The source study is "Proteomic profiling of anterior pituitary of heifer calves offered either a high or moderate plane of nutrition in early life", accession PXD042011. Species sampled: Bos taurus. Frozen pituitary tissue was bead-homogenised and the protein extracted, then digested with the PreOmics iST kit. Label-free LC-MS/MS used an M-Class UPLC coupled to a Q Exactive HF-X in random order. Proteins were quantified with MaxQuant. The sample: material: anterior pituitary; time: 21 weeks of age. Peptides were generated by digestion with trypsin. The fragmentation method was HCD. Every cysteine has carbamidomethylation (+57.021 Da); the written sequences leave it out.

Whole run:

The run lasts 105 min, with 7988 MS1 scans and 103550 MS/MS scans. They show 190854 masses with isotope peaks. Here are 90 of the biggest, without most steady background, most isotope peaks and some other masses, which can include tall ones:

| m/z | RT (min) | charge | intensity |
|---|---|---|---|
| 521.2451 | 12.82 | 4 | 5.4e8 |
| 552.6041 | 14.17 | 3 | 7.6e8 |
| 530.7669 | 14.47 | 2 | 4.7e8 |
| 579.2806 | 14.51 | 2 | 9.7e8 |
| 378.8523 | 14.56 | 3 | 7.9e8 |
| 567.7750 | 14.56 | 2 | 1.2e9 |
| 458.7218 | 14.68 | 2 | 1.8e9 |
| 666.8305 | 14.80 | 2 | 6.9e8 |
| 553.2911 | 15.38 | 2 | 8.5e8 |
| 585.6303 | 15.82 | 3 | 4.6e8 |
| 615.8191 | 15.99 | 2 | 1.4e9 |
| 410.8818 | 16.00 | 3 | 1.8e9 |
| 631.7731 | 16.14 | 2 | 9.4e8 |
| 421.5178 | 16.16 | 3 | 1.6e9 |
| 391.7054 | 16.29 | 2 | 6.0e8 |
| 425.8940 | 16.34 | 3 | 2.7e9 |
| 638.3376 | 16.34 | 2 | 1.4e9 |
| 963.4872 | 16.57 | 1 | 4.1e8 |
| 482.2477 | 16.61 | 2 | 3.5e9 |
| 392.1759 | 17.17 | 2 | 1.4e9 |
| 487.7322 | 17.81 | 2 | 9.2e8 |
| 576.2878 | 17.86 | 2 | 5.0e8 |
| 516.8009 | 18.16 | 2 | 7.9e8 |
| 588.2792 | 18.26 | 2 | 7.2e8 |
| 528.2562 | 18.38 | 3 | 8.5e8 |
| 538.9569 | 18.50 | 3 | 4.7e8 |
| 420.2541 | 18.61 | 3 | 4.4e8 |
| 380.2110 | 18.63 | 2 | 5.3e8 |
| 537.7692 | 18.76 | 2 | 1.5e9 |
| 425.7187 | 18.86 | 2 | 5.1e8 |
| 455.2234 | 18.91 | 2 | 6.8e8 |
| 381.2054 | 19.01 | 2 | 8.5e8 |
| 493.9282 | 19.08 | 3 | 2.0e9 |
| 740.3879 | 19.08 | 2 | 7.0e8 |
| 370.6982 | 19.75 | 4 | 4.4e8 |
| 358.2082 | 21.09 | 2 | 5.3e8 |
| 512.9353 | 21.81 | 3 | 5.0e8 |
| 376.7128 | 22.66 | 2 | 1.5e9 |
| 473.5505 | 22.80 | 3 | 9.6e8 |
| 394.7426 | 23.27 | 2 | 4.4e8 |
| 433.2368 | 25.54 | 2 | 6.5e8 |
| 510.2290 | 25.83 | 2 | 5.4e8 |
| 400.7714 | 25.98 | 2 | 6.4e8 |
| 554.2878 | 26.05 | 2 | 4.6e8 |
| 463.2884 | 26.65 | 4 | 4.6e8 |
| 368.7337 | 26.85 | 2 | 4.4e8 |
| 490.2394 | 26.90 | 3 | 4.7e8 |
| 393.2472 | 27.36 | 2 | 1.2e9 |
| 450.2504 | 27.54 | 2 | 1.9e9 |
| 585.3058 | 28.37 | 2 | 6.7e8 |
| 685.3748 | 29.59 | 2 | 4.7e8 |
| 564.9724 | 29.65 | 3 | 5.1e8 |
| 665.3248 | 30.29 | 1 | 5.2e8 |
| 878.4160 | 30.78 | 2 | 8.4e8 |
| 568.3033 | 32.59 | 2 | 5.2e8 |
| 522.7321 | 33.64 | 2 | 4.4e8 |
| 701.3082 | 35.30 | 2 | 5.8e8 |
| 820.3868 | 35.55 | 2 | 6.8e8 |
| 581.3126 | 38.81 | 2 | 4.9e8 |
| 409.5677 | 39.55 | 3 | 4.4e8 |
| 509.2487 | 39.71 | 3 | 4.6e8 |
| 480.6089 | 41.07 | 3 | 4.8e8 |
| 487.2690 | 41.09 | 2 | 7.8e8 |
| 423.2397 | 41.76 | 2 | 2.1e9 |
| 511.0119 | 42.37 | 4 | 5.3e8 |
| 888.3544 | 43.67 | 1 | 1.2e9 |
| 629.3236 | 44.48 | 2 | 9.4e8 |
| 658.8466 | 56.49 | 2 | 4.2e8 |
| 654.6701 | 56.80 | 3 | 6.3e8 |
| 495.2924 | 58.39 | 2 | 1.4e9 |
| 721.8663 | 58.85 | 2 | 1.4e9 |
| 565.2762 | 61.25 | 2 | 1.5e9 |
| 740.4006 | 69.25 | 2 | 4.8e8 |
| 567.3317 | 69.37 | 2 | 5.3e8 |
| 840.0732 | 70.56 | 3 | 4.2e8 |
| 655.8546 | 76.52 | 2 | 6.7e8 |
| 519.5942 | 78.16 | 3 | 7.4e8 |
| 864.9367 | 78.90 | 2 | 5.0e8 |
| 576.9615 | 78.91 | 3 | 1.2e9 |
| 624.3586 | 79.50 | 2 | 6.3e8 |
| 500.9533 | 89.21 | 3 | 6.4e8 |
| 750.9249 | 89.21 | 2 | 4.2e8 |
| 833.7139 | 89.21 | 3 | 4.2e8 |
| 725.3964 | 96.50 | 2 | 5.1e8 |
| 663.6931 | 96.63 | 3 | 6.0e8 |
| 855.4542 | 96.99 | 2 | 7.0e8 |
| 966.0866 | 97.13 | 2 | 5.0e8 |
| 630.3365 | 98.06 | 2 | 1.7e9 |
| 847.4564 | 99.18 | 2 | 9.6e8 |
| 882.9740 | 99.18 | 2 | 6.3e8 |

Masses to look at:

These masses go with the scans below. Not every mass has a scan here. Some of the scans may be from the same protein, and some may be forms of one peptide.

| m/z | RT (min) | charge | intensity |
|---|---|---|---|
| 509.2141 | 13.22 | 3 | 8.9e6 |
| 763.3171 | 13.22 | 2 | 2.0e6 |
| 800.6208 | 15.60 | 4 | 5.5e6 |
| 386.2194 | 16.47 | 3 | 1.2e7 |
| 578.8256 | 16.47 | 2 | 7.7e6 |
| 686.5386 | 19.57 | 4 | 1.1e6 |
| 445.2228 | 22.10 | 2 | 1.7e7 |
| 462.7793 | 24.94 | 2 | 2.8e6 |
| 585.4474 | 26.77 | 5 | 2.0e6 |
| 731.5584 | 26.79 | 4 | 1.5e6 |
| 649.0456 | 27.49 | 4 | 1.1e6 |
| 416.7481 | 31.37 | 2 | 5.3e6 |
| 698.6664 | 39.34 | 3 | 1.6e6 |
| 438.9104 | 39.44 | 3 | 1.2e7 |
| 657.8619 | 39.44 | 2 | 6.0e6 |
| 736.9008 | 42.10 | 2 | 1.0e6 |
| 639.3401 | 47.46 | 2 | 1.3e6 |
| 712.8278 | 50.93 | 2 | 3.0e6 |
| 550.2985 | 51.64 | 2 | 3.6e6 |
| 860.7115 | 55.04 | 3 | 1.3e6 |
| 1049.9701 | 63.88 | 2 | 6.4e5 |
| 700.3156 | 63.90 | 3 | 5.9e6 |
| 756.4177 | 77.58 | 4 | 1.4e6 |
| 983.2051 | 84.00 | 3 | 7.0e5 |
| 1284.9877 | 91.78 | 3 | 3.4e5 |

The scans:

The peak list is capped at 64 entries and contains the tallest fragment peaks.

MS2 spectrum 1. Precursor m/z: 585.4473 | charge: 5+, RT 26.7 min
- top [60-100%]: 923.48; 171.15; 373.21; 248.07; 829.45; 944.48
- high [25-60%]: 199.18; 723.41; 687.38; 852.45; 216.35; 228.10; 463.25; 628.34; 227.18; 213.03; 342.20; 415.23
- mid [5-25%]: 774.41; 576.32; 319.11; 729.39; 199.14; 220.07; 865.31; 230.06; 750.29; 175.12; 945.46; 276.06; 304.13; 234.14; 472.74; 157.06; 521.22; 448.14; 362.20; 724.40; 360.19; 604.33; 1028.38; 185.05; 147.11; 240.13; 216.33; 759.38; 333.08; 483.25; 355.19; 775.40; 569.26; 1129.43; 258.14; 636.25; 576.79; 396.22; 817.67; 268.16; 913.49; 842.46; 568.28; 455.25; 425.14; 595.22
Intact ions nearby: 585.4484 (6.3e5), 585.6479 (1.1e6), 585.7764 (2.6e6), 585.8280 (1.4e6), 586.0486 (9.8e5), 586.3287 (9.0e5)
Proposed sequence: VVCDGAYRPVCAHDGHTYDNDCWR
Certainty: 90%
Annotated peaks:
mz,ion
175.12,y1
521.22,y3
636.25,y4
750.29,y5
865.31,y6
1028.38,y7
1129.43,y8
199.14,b2
171.15,a2

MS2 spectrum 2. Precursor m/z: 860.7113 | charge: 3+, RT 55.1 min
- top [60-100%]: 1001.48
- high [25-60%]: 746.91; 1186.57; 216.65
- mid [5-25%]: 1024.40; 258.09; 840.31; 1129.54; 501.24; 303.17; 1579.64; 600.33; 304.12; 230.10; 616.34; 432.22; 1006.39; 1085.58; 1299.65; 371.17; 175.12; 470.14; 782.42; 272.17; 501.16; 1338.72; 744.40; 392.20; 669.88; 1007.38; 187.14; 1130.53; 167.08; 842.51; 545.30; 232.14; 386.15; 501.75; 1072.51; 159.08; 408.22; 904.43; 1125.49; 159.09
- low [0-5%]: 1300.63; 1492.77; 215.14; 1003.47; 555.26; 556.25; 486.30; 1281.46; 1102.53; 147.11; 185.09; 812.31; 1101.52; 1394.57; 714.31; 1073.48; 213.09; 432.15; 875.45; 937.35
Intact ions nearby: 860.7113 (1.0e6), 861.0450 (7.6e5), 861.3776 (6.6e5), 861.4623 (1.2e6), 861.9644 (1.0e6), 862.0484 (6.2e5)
Proposed sequence: CGDHPCLPSPCLGGAPCQALEAGR
Certainty: 99%
Annotated peaks:
mz,ion
175.12,y1
232.14,y2
303.17,y3
432.22,y4
545.30,y5
616.34,y6
744.40,y7
904.43,y8
1001.48,y9
501.24,y9^2
1072.51,y10
1129.54,y11
1186.57,y12
1299.65,y13
470.14,b4
840.31,b7
937.35,b8
1024.40,b9
1394.57,b12
1579.64,b15
1006.39,b9-18
812.31,a7
167.08,internal-PS-18
185.09,internal-PS
230.10,internal-PC-28
258.09,internal-PC
371.17,internal-PCL
386.15,internal-PCQ
555.26,internal-PCLPS
556.25,internal-PCLGGA

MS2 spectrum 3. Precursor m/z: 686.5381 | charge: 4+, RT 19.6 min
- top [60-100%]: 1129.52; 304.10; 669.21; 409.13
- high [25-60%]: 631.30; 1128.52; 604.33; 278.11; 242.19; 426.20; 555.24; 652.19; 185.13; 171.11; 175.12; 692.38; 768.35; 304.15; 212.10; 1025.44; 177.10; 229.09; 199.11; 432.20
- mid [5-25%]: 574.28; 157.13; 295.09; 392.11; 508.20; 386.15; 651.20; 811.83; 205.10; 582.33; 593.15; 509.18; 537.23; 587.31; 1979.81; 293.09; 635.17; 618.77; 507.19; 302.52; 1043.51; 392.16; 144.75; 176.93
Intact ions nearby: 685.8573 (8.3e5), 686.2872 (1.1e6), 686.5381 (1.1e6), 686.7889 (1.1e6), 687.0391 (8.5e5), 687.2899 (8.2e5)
Proposed sequence: FGPTCADEKDPCQPNPCHGAAPCR picked at isotope +1
Certainty: 90%
Annotated peaks:
mz,ion
175.12,y1
432.20,y3
574.28,y5
631.30,y6
768.35,y7
1025.44,y9
618.77,y11^2
205.10,b2
177.10,a2

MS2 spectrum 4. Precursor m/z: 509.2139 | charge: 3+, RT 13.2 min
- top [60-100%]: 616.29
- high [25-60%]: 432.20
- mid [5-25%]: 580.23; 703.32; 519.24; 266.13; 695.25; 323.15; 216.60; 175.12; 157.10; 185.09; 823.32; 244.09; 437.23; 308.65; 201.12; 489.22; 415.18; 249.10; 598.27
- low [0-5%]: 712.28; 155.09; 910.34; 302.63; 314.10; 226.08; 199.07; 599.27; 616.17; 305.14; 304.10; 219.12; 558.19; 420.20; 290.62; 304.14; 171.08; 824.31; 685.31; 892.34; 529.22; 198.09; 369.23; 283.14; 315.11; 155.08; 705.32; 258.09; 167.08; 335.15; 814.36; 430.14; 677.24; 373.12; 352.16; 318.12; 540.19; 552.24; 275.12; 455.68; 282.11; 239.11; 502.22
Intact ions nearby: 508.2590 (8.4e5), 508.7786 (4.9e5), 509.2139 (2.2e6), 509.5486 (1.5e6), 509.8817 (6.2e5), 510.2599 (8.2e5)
Proposed sequence: HQGPCDQSPSPCR
Certainty: 99%
Annotated peaks:
mz,ion
175.12,y1
335.15,y2
432.20,y3
519.24,y4
616.29,y5
308.65,y5^2
703.32,y6
352.16,y6^2
266.13,b2
323.15,b3
420.20,b4
580.23,b5
290.62,b5^2
695.25,b6
823.32,b7
910.34,b8
455.68,b8^2
318.12,y2-17
415.18,y3-17
598.27,y5-18
599.27,y5-17
685.31,y6-18
814.36,y7-17
249.10,b2-17
305.14,b3-18
282.11,b5-17^2
892.34,b8-18
155.08,internal-GP
157.10,internal-SP-28
167.08,internal-SP-18
185.09,internal-SP
244.09,internal-DQ
258.09,internal-PC
283.14,internal-QGP
315.11,internal-GPC
373.12,internal-PCD
430.14,internal-GPCD

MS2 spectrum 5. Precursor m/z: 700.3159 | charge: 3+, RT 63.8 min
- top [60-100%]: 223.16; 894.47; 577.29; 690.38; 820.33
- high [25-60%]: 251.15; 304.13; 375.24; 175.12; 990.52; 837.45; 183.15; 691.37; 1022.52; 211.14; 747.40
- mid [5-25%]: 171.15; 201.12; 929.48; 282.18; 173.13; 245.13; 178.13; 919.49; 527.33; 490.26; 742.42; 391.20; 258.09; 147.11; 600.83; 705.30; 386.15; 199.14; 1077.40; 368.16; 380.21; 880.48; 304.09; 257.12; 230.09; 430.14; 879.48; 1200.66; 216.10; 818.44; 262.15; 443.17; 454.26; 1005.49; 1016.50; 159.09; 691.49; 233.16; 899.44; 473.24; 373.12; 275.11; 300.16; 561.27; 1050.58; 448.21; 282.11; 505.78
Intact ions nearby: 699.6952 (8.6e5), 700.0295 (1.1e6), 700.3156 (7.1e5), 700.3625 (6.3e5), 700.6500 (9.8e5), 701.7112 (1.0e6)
Proposed sequence: KFDGPCDPCQGFLSDLSR
Certainty: 99%
Annotated peaks:
mz,ion
175.12,y1
262.15,y2
375.24,y3
490.26,y4
577.29,y5
690.38,y6
837.45,y7
894.47,y8
1022.52,y9
391.20,b3
448.21,b4
705.30,b6
820.33,b7
1077.40,b9
245.13,y2-17
1005.49,y9-17
216.10,b4-17^2
173.13,internal-LS-28
201.12,internal-LS
230.09,internal-PC-28
258.09,internal-PC
373.12,internal-PCD
386.15,internal-PCQ
430.14,internal-DGPC
443.17,internal-PCQG

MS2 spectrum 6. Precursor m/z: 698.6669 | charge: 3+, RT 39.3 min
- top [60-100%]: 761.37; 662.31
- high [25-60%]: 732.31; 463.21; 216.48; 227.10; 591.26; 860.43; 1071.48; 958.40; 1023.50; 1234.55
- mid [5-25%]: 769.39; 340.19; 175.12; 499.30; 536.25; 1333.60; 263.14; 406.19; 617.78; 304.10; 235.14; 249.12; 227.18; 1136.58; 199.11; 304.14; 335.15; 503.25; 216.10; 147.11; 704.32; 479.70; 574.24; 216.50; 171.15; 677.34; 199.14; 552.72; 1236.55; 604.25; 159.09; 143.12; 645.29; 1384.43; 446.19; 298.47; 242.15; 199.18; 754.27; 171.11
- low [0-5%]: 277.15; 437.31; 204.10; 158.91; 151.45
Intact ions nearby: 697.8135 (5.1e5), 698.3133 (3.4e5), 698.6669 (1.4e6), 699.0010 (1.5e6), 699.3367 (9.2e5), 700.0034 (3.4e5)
Proposed sequence: ARCESQPELYVVAQGACR
Certainty: 99%
Annotated peaks:
mz,ion
175.12,y1
335.15,y2
406.19,y3
463.21,y4
591.26,y5
662.31,y6
761.37,y7
860.43,y8
1023.50,y9
1136.58,y10
604.25,b5
732.31,b6
958.40,b8
479.70,b8^2
1071.48,b9
536.25,b9^2
1234.55,b10
617.78,b10^2
1333.60,b11
574.24,y5-17
143.12,internal-VA-28
171.11,internal-VA
171.15,internal-VV-28
199.11,internal-PE-28
199.14,internal-VV
216.10,internal-SQ
227.10,internal-PE
235.14,internal-YV-28
263.14,internal-YV
277.15,internal-LY
340.19,internal-PEL
503.25,internal-PELY

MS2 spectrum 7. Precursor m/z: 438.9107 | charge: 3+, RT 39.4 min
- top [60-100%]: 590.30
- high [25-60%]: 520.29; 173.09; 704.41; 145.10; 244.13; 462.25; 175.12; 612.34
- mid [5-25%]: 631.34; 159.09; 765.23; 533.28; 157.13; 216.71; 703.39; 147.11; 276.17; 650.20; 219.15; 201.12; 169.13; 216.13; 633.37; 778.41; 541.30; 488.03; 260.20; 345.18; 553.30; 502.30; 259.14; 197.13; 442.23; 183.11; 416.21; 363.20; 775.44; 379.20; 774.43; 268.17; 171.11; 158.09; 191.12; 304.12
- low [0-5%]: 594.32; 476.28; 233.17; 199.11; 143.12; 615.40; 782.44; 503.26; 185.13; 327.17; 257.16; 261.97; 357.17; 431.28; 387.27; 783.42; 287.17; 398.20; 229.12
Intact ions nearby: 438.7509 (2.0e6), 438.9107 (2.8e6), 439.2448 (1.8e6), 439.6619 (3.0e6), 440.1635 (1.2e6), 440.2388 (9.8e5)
Proposed sequence: SKEPVALGAWTR
Certainty: 99%
Annotated peaks:
mz,ion
175.12,y1
276.17,y2
462.25,y3
533.28,y4
590.30,y5
703.39,y6
774.43,y7
216.13,b2
345.18,b3
173.09,b3^2
442.23,b4
541.30,b5
612.34,b6
782.44,b8
158.09,y1-17
259.14,y2-17
379.20,y7-17^2
199.11,b2-17
327.17,b3-18
594.32,b6-18
143.12,internal-VA-28
157.13,internal-AL-28
169.13,internal-PV-28
171.11,internal-VA
185.13,internal-AL
197.13,internal-PV
268.17,internal-PVA
159.09,Imm-W

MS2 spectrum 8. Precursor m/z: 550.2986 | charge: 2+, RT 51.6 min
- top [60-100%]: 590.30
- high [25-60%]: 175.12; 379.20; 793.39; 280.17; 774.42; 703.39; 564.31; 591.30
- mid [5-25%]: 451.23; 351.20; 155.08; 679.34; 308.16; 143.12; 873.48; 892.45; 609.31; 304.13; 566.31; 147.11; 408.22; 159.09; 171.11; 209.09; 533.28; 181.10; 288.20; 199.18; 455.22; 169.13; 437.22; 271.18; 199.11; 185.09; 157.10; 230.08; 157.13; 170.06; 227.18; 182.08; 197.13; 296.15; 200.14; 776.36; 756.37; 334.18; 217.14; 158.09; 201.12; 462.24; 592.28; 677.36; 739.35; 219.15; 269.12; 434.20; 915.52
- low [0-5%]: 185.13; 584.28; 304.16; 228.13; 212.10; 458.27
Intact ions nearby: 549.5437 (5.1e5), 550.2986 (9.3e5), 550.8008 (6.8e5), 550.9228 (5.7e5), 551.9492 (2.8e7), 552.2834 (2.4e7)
Relative to scan 7, the neutral mass is about 215.13 Da lighter. The peaks in common include scan 7's y1, y3, y4, y5, y6 and y7.
Proposed sequence: EPVALGAWTR
Certainty: 99%
Annotated peaks:
mz,ion
175.12,y1
462.24,y3
533.28,y4
590.30,y5
703.39,y6
774.42,y7
873.48,y8
158.09,y1-17
209.09,b2-18
308.16,b3-18
379.20,b4-18
199.11,a2
159.09,Imm-W

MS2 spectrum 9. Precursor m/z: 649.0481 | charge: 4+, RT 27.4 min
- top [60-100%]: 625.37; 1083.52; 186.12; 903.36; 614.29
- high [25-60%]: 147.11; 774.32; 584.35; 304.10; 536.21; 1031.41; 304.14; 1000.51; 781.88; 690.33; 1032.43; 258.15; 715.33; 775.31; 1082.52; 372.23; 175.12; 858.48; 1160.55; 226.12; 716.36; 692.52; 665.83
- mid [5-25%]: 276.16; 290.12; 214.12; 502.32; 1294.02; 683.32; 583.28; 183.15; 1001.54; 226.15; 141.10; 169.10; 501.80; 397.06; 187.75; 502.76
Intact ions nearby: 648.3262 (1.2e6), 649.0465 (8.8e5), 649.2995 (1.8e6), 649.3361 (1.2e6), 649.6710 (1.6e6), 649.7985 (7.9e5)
Proposed sequence: GAVRDDCEQMTGLCSCKPGVAGPK
Certainty: 90%
Annotated peaks:
mz,ion
147.11,y1
372.23,y4
625.37,y7
1000.51,y10
1160.55,y11
665.83,y13^2
716.36,y14^2
781.88,y15^2
614.29,b6
774.32,b7
903.36,b8
1031.41,b9
226.15,y2-18
226.12,internal-AGP
290.12,internal-MTG

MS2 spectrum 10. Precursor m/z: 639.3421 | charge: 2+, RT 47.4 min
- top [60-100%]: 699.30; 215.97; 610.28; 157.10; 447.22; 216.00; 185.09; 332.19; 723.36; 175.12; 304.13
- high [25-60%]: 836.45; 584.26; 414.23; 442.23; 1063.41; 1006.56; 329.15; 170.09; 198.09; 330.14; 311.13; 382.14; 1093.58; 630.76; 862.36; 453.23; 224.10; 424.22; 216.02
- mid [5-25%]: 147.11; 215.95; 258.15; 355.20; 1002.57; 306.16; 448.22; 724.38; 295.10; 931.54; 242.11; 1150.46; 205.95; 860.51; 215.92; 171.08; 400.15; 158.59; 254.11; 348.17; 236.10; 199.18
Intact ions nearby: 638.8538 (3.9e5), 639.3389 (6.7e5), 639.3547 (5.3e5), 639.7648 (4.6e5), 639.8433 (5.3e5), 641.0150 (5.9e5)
Proposed sequence: SPSGLLLYN[Deamidated]GQK
Certainty: 99%
Annotated peaks:
mz,ion
147.11,y1
332.19,y3
447.22,y4
610.28,y5
723.36,y6
836.45,y7
1006.56,y9
1093.58,y10
185.09,b2
329.15,b4
442.23,b5
258.15,y2-17
254.11,b3-18
311.13,b4-18
424.22,b5-18
157.10,a2
414.23,a5
224.10,internal-PSG-18
242.11,internal-PSG
355.20,internal-PSGL

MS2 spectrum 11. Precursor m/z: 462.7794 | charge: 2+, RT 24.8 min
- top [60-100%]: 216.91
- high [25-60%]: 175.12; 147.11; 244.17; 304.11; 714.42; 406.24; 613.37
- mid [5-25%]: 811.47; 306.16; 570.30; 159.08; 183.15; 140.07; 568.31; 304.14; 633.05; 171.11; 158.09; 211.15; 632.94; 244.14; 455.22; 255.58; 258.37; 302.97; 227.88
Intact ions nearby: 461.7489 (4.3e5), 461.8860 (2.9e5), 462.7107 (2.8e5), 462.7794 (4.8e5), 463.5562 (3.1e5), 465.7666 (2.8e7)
Proposed sequence: LPTGQALPK
Certainty: 99%
Annotated peaks:
mz,ion
147.11,y1
244.17,y2
613.37,y6
714.42,y7
811.47,y8
406.24,y8^2
211.15,b2
568.31,b6
183.15,a2
455.22,internal-PTGQA

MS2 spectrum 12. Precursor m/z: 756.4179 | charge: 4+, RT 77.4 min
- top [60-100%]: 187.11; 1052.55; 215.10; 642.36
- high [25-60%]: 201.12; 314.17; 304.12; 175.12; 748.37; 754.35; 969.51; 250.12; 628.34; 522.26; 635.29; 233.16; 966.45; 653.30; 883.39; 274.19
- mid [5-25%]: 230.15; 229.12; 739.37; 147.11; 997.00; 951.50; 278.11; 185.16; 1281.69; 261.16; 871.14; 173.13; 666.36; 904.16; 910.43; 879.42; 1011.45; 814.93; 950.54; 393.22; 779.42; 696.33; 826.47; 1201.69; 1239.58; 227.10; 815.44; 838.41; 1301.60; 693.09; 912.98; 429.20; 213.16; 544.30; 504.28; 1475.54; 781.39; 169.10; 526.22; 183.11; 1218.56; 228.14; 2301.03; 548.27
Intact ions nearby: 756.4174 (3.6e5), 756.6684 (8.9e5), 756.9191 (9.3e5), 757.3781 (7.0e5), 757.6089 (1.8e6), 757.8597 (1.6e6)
Proposed sequence: DVVVGQRPVHLLEDAITKPELRPCPAL
Certainty: 90%
Annotated peaks:
mz,ion
826.47,y7
1052.55,y9
1281.69,y11
215.10,b2
314.17,b3
950.54,b9
544.30,b10^2
779.42,b14^2
814.93,b15^2
187.11,a2

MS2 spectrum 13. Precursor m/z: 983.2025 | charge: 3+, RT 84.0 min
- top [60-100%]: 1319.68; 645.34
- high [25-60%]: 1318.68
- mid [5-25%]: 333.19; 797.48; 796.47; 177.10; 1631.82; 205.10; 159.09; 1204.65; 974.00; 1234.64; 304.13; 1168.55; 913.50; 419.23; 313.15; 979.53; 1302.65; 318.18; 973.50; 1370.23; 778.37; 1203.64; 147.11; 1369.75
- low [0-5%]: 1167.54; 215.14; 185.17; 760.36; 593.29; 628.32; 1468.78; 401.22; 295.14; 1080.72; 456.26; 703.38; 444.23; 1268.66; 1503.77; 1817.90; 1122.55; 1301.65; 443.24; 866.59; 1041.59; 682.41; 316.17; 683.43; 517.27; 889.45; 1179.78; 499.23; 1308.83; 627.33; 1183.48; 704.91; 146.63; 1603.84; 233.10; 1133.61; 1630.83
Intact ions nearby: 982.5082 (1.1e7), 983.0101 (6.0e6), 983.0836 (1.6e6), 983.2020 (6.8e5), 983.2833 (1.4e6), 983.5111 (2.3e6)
Proposed sequence: VLGESPVPHTVLNLKEPLFVGGAPDFSK
Certainty: 60%
Alternatives: another sequence or form (prob. 40%)
Annotated peaks:
mz,ion
147.11,y1
593.29,y5
778.37,y8
1234.64,y12
1133.61,y21^2
760.36,y8-18
185.17,a2

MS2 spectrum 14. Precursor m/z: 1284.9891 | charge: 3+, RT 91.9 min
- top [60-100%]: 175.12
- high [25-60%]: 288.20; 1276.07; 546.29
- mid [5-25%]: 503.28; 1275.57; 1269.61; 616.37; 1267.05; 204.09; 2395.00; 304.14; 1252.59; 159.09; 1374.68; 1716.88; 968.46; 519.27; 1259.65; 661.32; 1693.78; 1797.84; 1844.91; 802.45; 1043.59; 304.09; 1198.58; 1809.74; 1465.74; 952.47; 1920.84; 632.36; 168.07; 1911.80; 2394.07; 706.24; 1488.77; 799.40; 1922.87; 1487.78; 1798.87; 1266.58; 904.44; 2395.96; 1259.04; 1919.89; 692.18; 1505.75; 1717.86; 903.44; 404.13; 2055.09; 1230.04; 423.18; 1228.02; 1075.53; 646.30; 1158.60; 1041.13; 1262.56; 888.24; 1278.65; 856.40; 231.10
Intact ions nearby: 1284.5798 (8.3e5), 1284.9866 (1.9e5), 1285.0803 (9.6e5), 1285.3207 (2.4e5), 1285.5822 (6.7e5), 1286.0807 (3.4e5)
Proposed sequence: QREGSLQVGNEAPVTGSSPLGATQLDTDGALWLGGLEK picked at isotope +1
Certainty: 90%
Annotated peaks:
mz,ion
503.28,y5
616.37,y6
802.45,y7
1043.59,y10
1158.60,y11
1259.65,y12
1374.68,y13
1487.78,y14
1716.88,y16
1844.91,y18
2055.09,y20
799.40,b7
1198.58,b11
1269.61,b12
1465.74,b14
1797.84,b18
1252.59,b12-17
1278.65,prec-18^3
159.09,Imm-W

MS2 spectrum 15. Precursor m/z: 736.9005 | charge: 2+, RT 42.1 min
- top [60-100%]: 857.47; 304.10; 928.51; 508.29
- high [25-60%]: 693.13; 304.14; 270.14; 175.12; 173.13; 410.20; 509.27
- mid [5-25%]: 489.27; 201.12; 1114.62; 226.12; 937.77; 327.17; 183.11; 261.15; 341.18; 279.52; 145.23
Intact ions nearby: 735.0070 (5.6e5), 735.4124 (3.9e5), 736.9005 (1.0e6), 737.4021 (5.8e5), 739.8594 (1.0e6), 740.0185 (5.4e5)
Proposed sequence: VTSASVAPSALDLNK
Certainty: 90%
Annotated peaks:
mz,ion
261.15,y2
489.27,y4
857.47,y8
928.51,y9
1114.62,y11
201.12,b2
183.11,b2-18
270.14,b3-18
341.18,b4-18
173.13,a2
327.17,internal-APSA

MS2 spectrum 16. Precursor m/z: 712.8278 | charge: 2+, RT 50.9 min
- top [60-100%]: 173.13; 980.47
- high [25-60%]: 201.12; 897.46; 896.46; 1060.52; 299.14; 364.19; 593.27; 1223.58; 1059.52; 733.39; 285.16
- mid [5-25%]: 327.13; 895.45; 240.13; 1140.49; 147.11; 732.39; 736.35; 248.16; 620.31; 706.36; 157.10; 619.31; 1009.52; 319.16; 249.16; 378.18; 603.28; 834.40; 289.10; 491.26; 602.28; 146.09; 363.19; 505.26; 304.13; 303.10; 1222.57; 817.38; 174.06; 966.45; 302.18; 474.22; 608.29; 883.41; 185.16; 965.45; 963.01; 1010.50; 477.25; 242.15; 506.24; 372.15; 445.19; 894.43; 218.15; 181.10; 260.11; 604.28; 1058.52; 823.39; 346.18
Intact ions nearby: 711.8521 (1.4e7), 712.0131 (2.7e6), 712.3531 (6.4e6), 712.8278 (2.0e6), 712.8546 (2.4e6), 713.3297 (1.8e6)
Proposed sequence: GVQCPFGAMCAVK
Certainty: 98%
Annotated peaks:
mz,ion
147.11,y1
477.25,y4
608.29,y5
736.35,y7
883.41,y8
980.47,y9
1140.49,y10
157.10,b2
285.16,b3
445.19,b4

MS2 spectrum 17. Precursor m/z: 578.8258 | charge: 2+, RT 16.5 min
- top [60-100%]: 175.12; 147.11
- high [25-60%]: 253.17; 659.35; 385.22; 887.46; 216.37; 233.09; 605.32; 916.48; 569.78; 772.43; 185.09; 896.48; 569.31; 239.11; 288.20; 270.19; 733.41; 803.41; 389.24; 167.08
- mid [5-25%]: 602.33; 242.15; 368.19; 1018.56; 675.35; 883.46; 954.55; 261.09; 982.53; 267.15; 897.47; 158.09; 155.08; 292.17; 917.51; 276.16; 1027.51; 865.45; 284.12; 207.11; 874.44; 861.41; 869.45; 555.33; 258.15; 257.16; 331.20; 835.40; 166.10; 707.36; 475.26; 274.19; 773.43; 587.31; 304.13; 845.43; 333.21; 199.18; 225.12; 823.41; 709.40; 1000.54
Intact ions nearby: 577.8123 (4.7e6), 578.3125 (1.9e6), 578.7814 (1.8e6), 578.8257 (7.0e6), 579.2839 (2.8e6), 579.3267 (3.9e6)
Proposed sequence: LRDLGPGSSVR
Certainty: 99%
Annotated peaks:
mz,ion
175.12,y1
274.19,y2
602.33,y6
659.35,y7
772.43,y8
887.46,y9
270.19,b2
385.22,b3
555.33,b5
709.40,b7
883.46,b9
982.53,b10
158.09,y1-17
257.16,y2-17
869.45,y9-18
253.17,b2-17
368.19,b3-17
865.45,b9-18
Apparently also in the isolation window: GPEAQAESAAAR (2+, m/z 579.28): b2 155.08, b3 284.12, y5 475.26, y7 675.35, y9 874.44

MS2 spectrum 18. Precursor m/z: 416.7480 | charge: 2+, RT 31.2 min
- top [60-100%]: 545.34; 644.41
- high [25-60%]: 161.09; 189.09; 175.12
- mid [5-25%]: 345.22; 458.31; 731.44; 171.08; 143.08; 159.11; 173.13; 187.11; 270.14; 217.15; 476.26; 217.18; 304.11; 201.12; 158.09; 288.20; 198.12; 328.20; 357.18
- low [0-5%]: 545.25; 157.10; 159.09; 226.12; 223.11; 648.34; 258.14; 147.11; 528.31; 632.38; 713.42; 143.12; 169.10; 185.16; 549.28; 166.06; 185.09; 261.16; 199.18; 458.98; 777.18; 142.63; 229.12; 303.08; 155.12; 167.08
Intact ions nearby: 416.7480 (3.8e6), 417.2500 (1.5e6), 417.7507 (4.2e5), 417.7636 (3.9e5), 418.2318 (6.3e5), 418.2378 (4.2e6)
Proposed sequence: TSVSIGLR
Certainty: 90%
Alternatives: TSVSLGLR (prob. 5%)
Annotated peaks, assuming the first:
mz,ion
175.12,y1
288.20,y2
345.22,y3
458.31,y4
545.34,y5
644.41,y6
731.44,y7
189.09,b2
158.09,y1-17
328.20,y3-17
528.31,y5-17
171.08,b2-18
270.14,b3-18
357.18,b4-18
161.09,a2
159.11,internal-SV-28
169.10,internal-SV-18
173.13,internal-SI-28
187.11,internal-SV
201.12,internal-SI
258.14,internal-SIG

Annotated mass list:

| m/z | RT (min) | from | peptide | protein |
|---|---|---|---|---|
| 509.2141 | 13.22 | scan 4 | HQGPCDQSPSPCR | AGRN |
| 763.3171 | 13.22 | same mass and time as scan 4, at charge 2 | HQGPCDQSPSPCR | AGRN |
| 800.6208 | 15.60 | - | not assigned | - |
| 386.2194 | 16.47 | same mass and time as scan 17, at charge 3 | LRDLGPGSSVR | AGRN |
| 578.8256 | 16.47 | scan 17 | LRDLGPGSSVR | AGRN |
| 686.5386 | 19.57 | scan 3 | FGPTCADEKDPCQPNPCHGAAPCR picked at isotope +1 | AGRN |
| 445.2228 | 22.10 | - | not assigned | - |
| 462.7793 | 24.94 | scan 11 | LPTGQALPK | AGRN |
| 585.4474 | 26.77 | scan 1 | VVCDGAYRPVCAHDGHTYDNDCWR | AGRN |
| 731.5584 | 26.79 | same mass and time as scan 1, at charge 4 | VVCDGAYRPVCAHDGHTYDNDCWR | AGRN |
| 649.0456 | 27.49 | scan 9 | GAVRDDCEQMTGLCSCKPGVAGPK | AGRN |
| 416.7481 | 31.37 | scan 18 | TSVSIGLR | AGRN |
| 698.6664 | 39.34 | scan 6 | ARCESQPELYVVAQGACR | AGRN |
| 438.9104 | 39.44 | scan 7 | SKEPVALGAWTR | AGRN |
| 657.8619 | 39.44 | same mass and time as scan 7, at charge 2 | SKEPVALGAWTR | AGRN |
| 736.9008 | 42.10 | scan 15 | VTSASVAPSALDLNK | AGRN |
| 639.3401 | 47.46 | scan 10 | SPSGLLLYN[Deamidated]GQK | AGRN |
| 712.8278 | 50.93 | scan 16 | GVQCPFGAMCAVK | AGRN |
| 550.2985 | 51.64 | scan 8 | EPVALGAWTR | AGRN |
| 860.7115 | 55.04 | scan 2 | CGDHPCLPSPCLGGAPCQALEAGR | AGRN |
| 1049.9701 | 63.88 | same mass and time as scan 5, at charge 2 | KFDGPCDPCQGFLSDLSR | AGRN |
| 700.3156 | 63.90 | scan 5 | KFDGPCDPCQGFLSDLSR | AGRN |
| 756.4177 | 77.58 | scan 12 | DVVVGQRPVHLLEDAITKPELRPCPAL | AGRN |
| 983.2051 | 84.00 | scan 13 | VLGESPVPHTVLNLKEPLFVGGAPDFSK (uncertain) | AGRN, if the peptide is right |
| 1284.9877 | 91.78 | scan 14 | QREGSLQVGNEAPVTGSSPLGATQLDTDGALWLGGLEK picked at isotope +1 | AGRN |

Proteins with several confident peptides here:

- Scans 1, 2, 3, 4, 5, 6, 7, 8, 9, 10, 11, 12, 14, 15, 16, 17 and 18: 17 peptides of Agrin (AGRN, A0A3Q1LTY7). These scans cover residues 314-331, 421-444, 459-484, 736-753, 855-878, 1006-1020, 1216-1226, 1533-1540, 1571-1594, 1604-1627, 1695-1706, 1738-1749, 1984-2030 and 2042-2068 of its 2068 residues. Scan 13 may belong here too.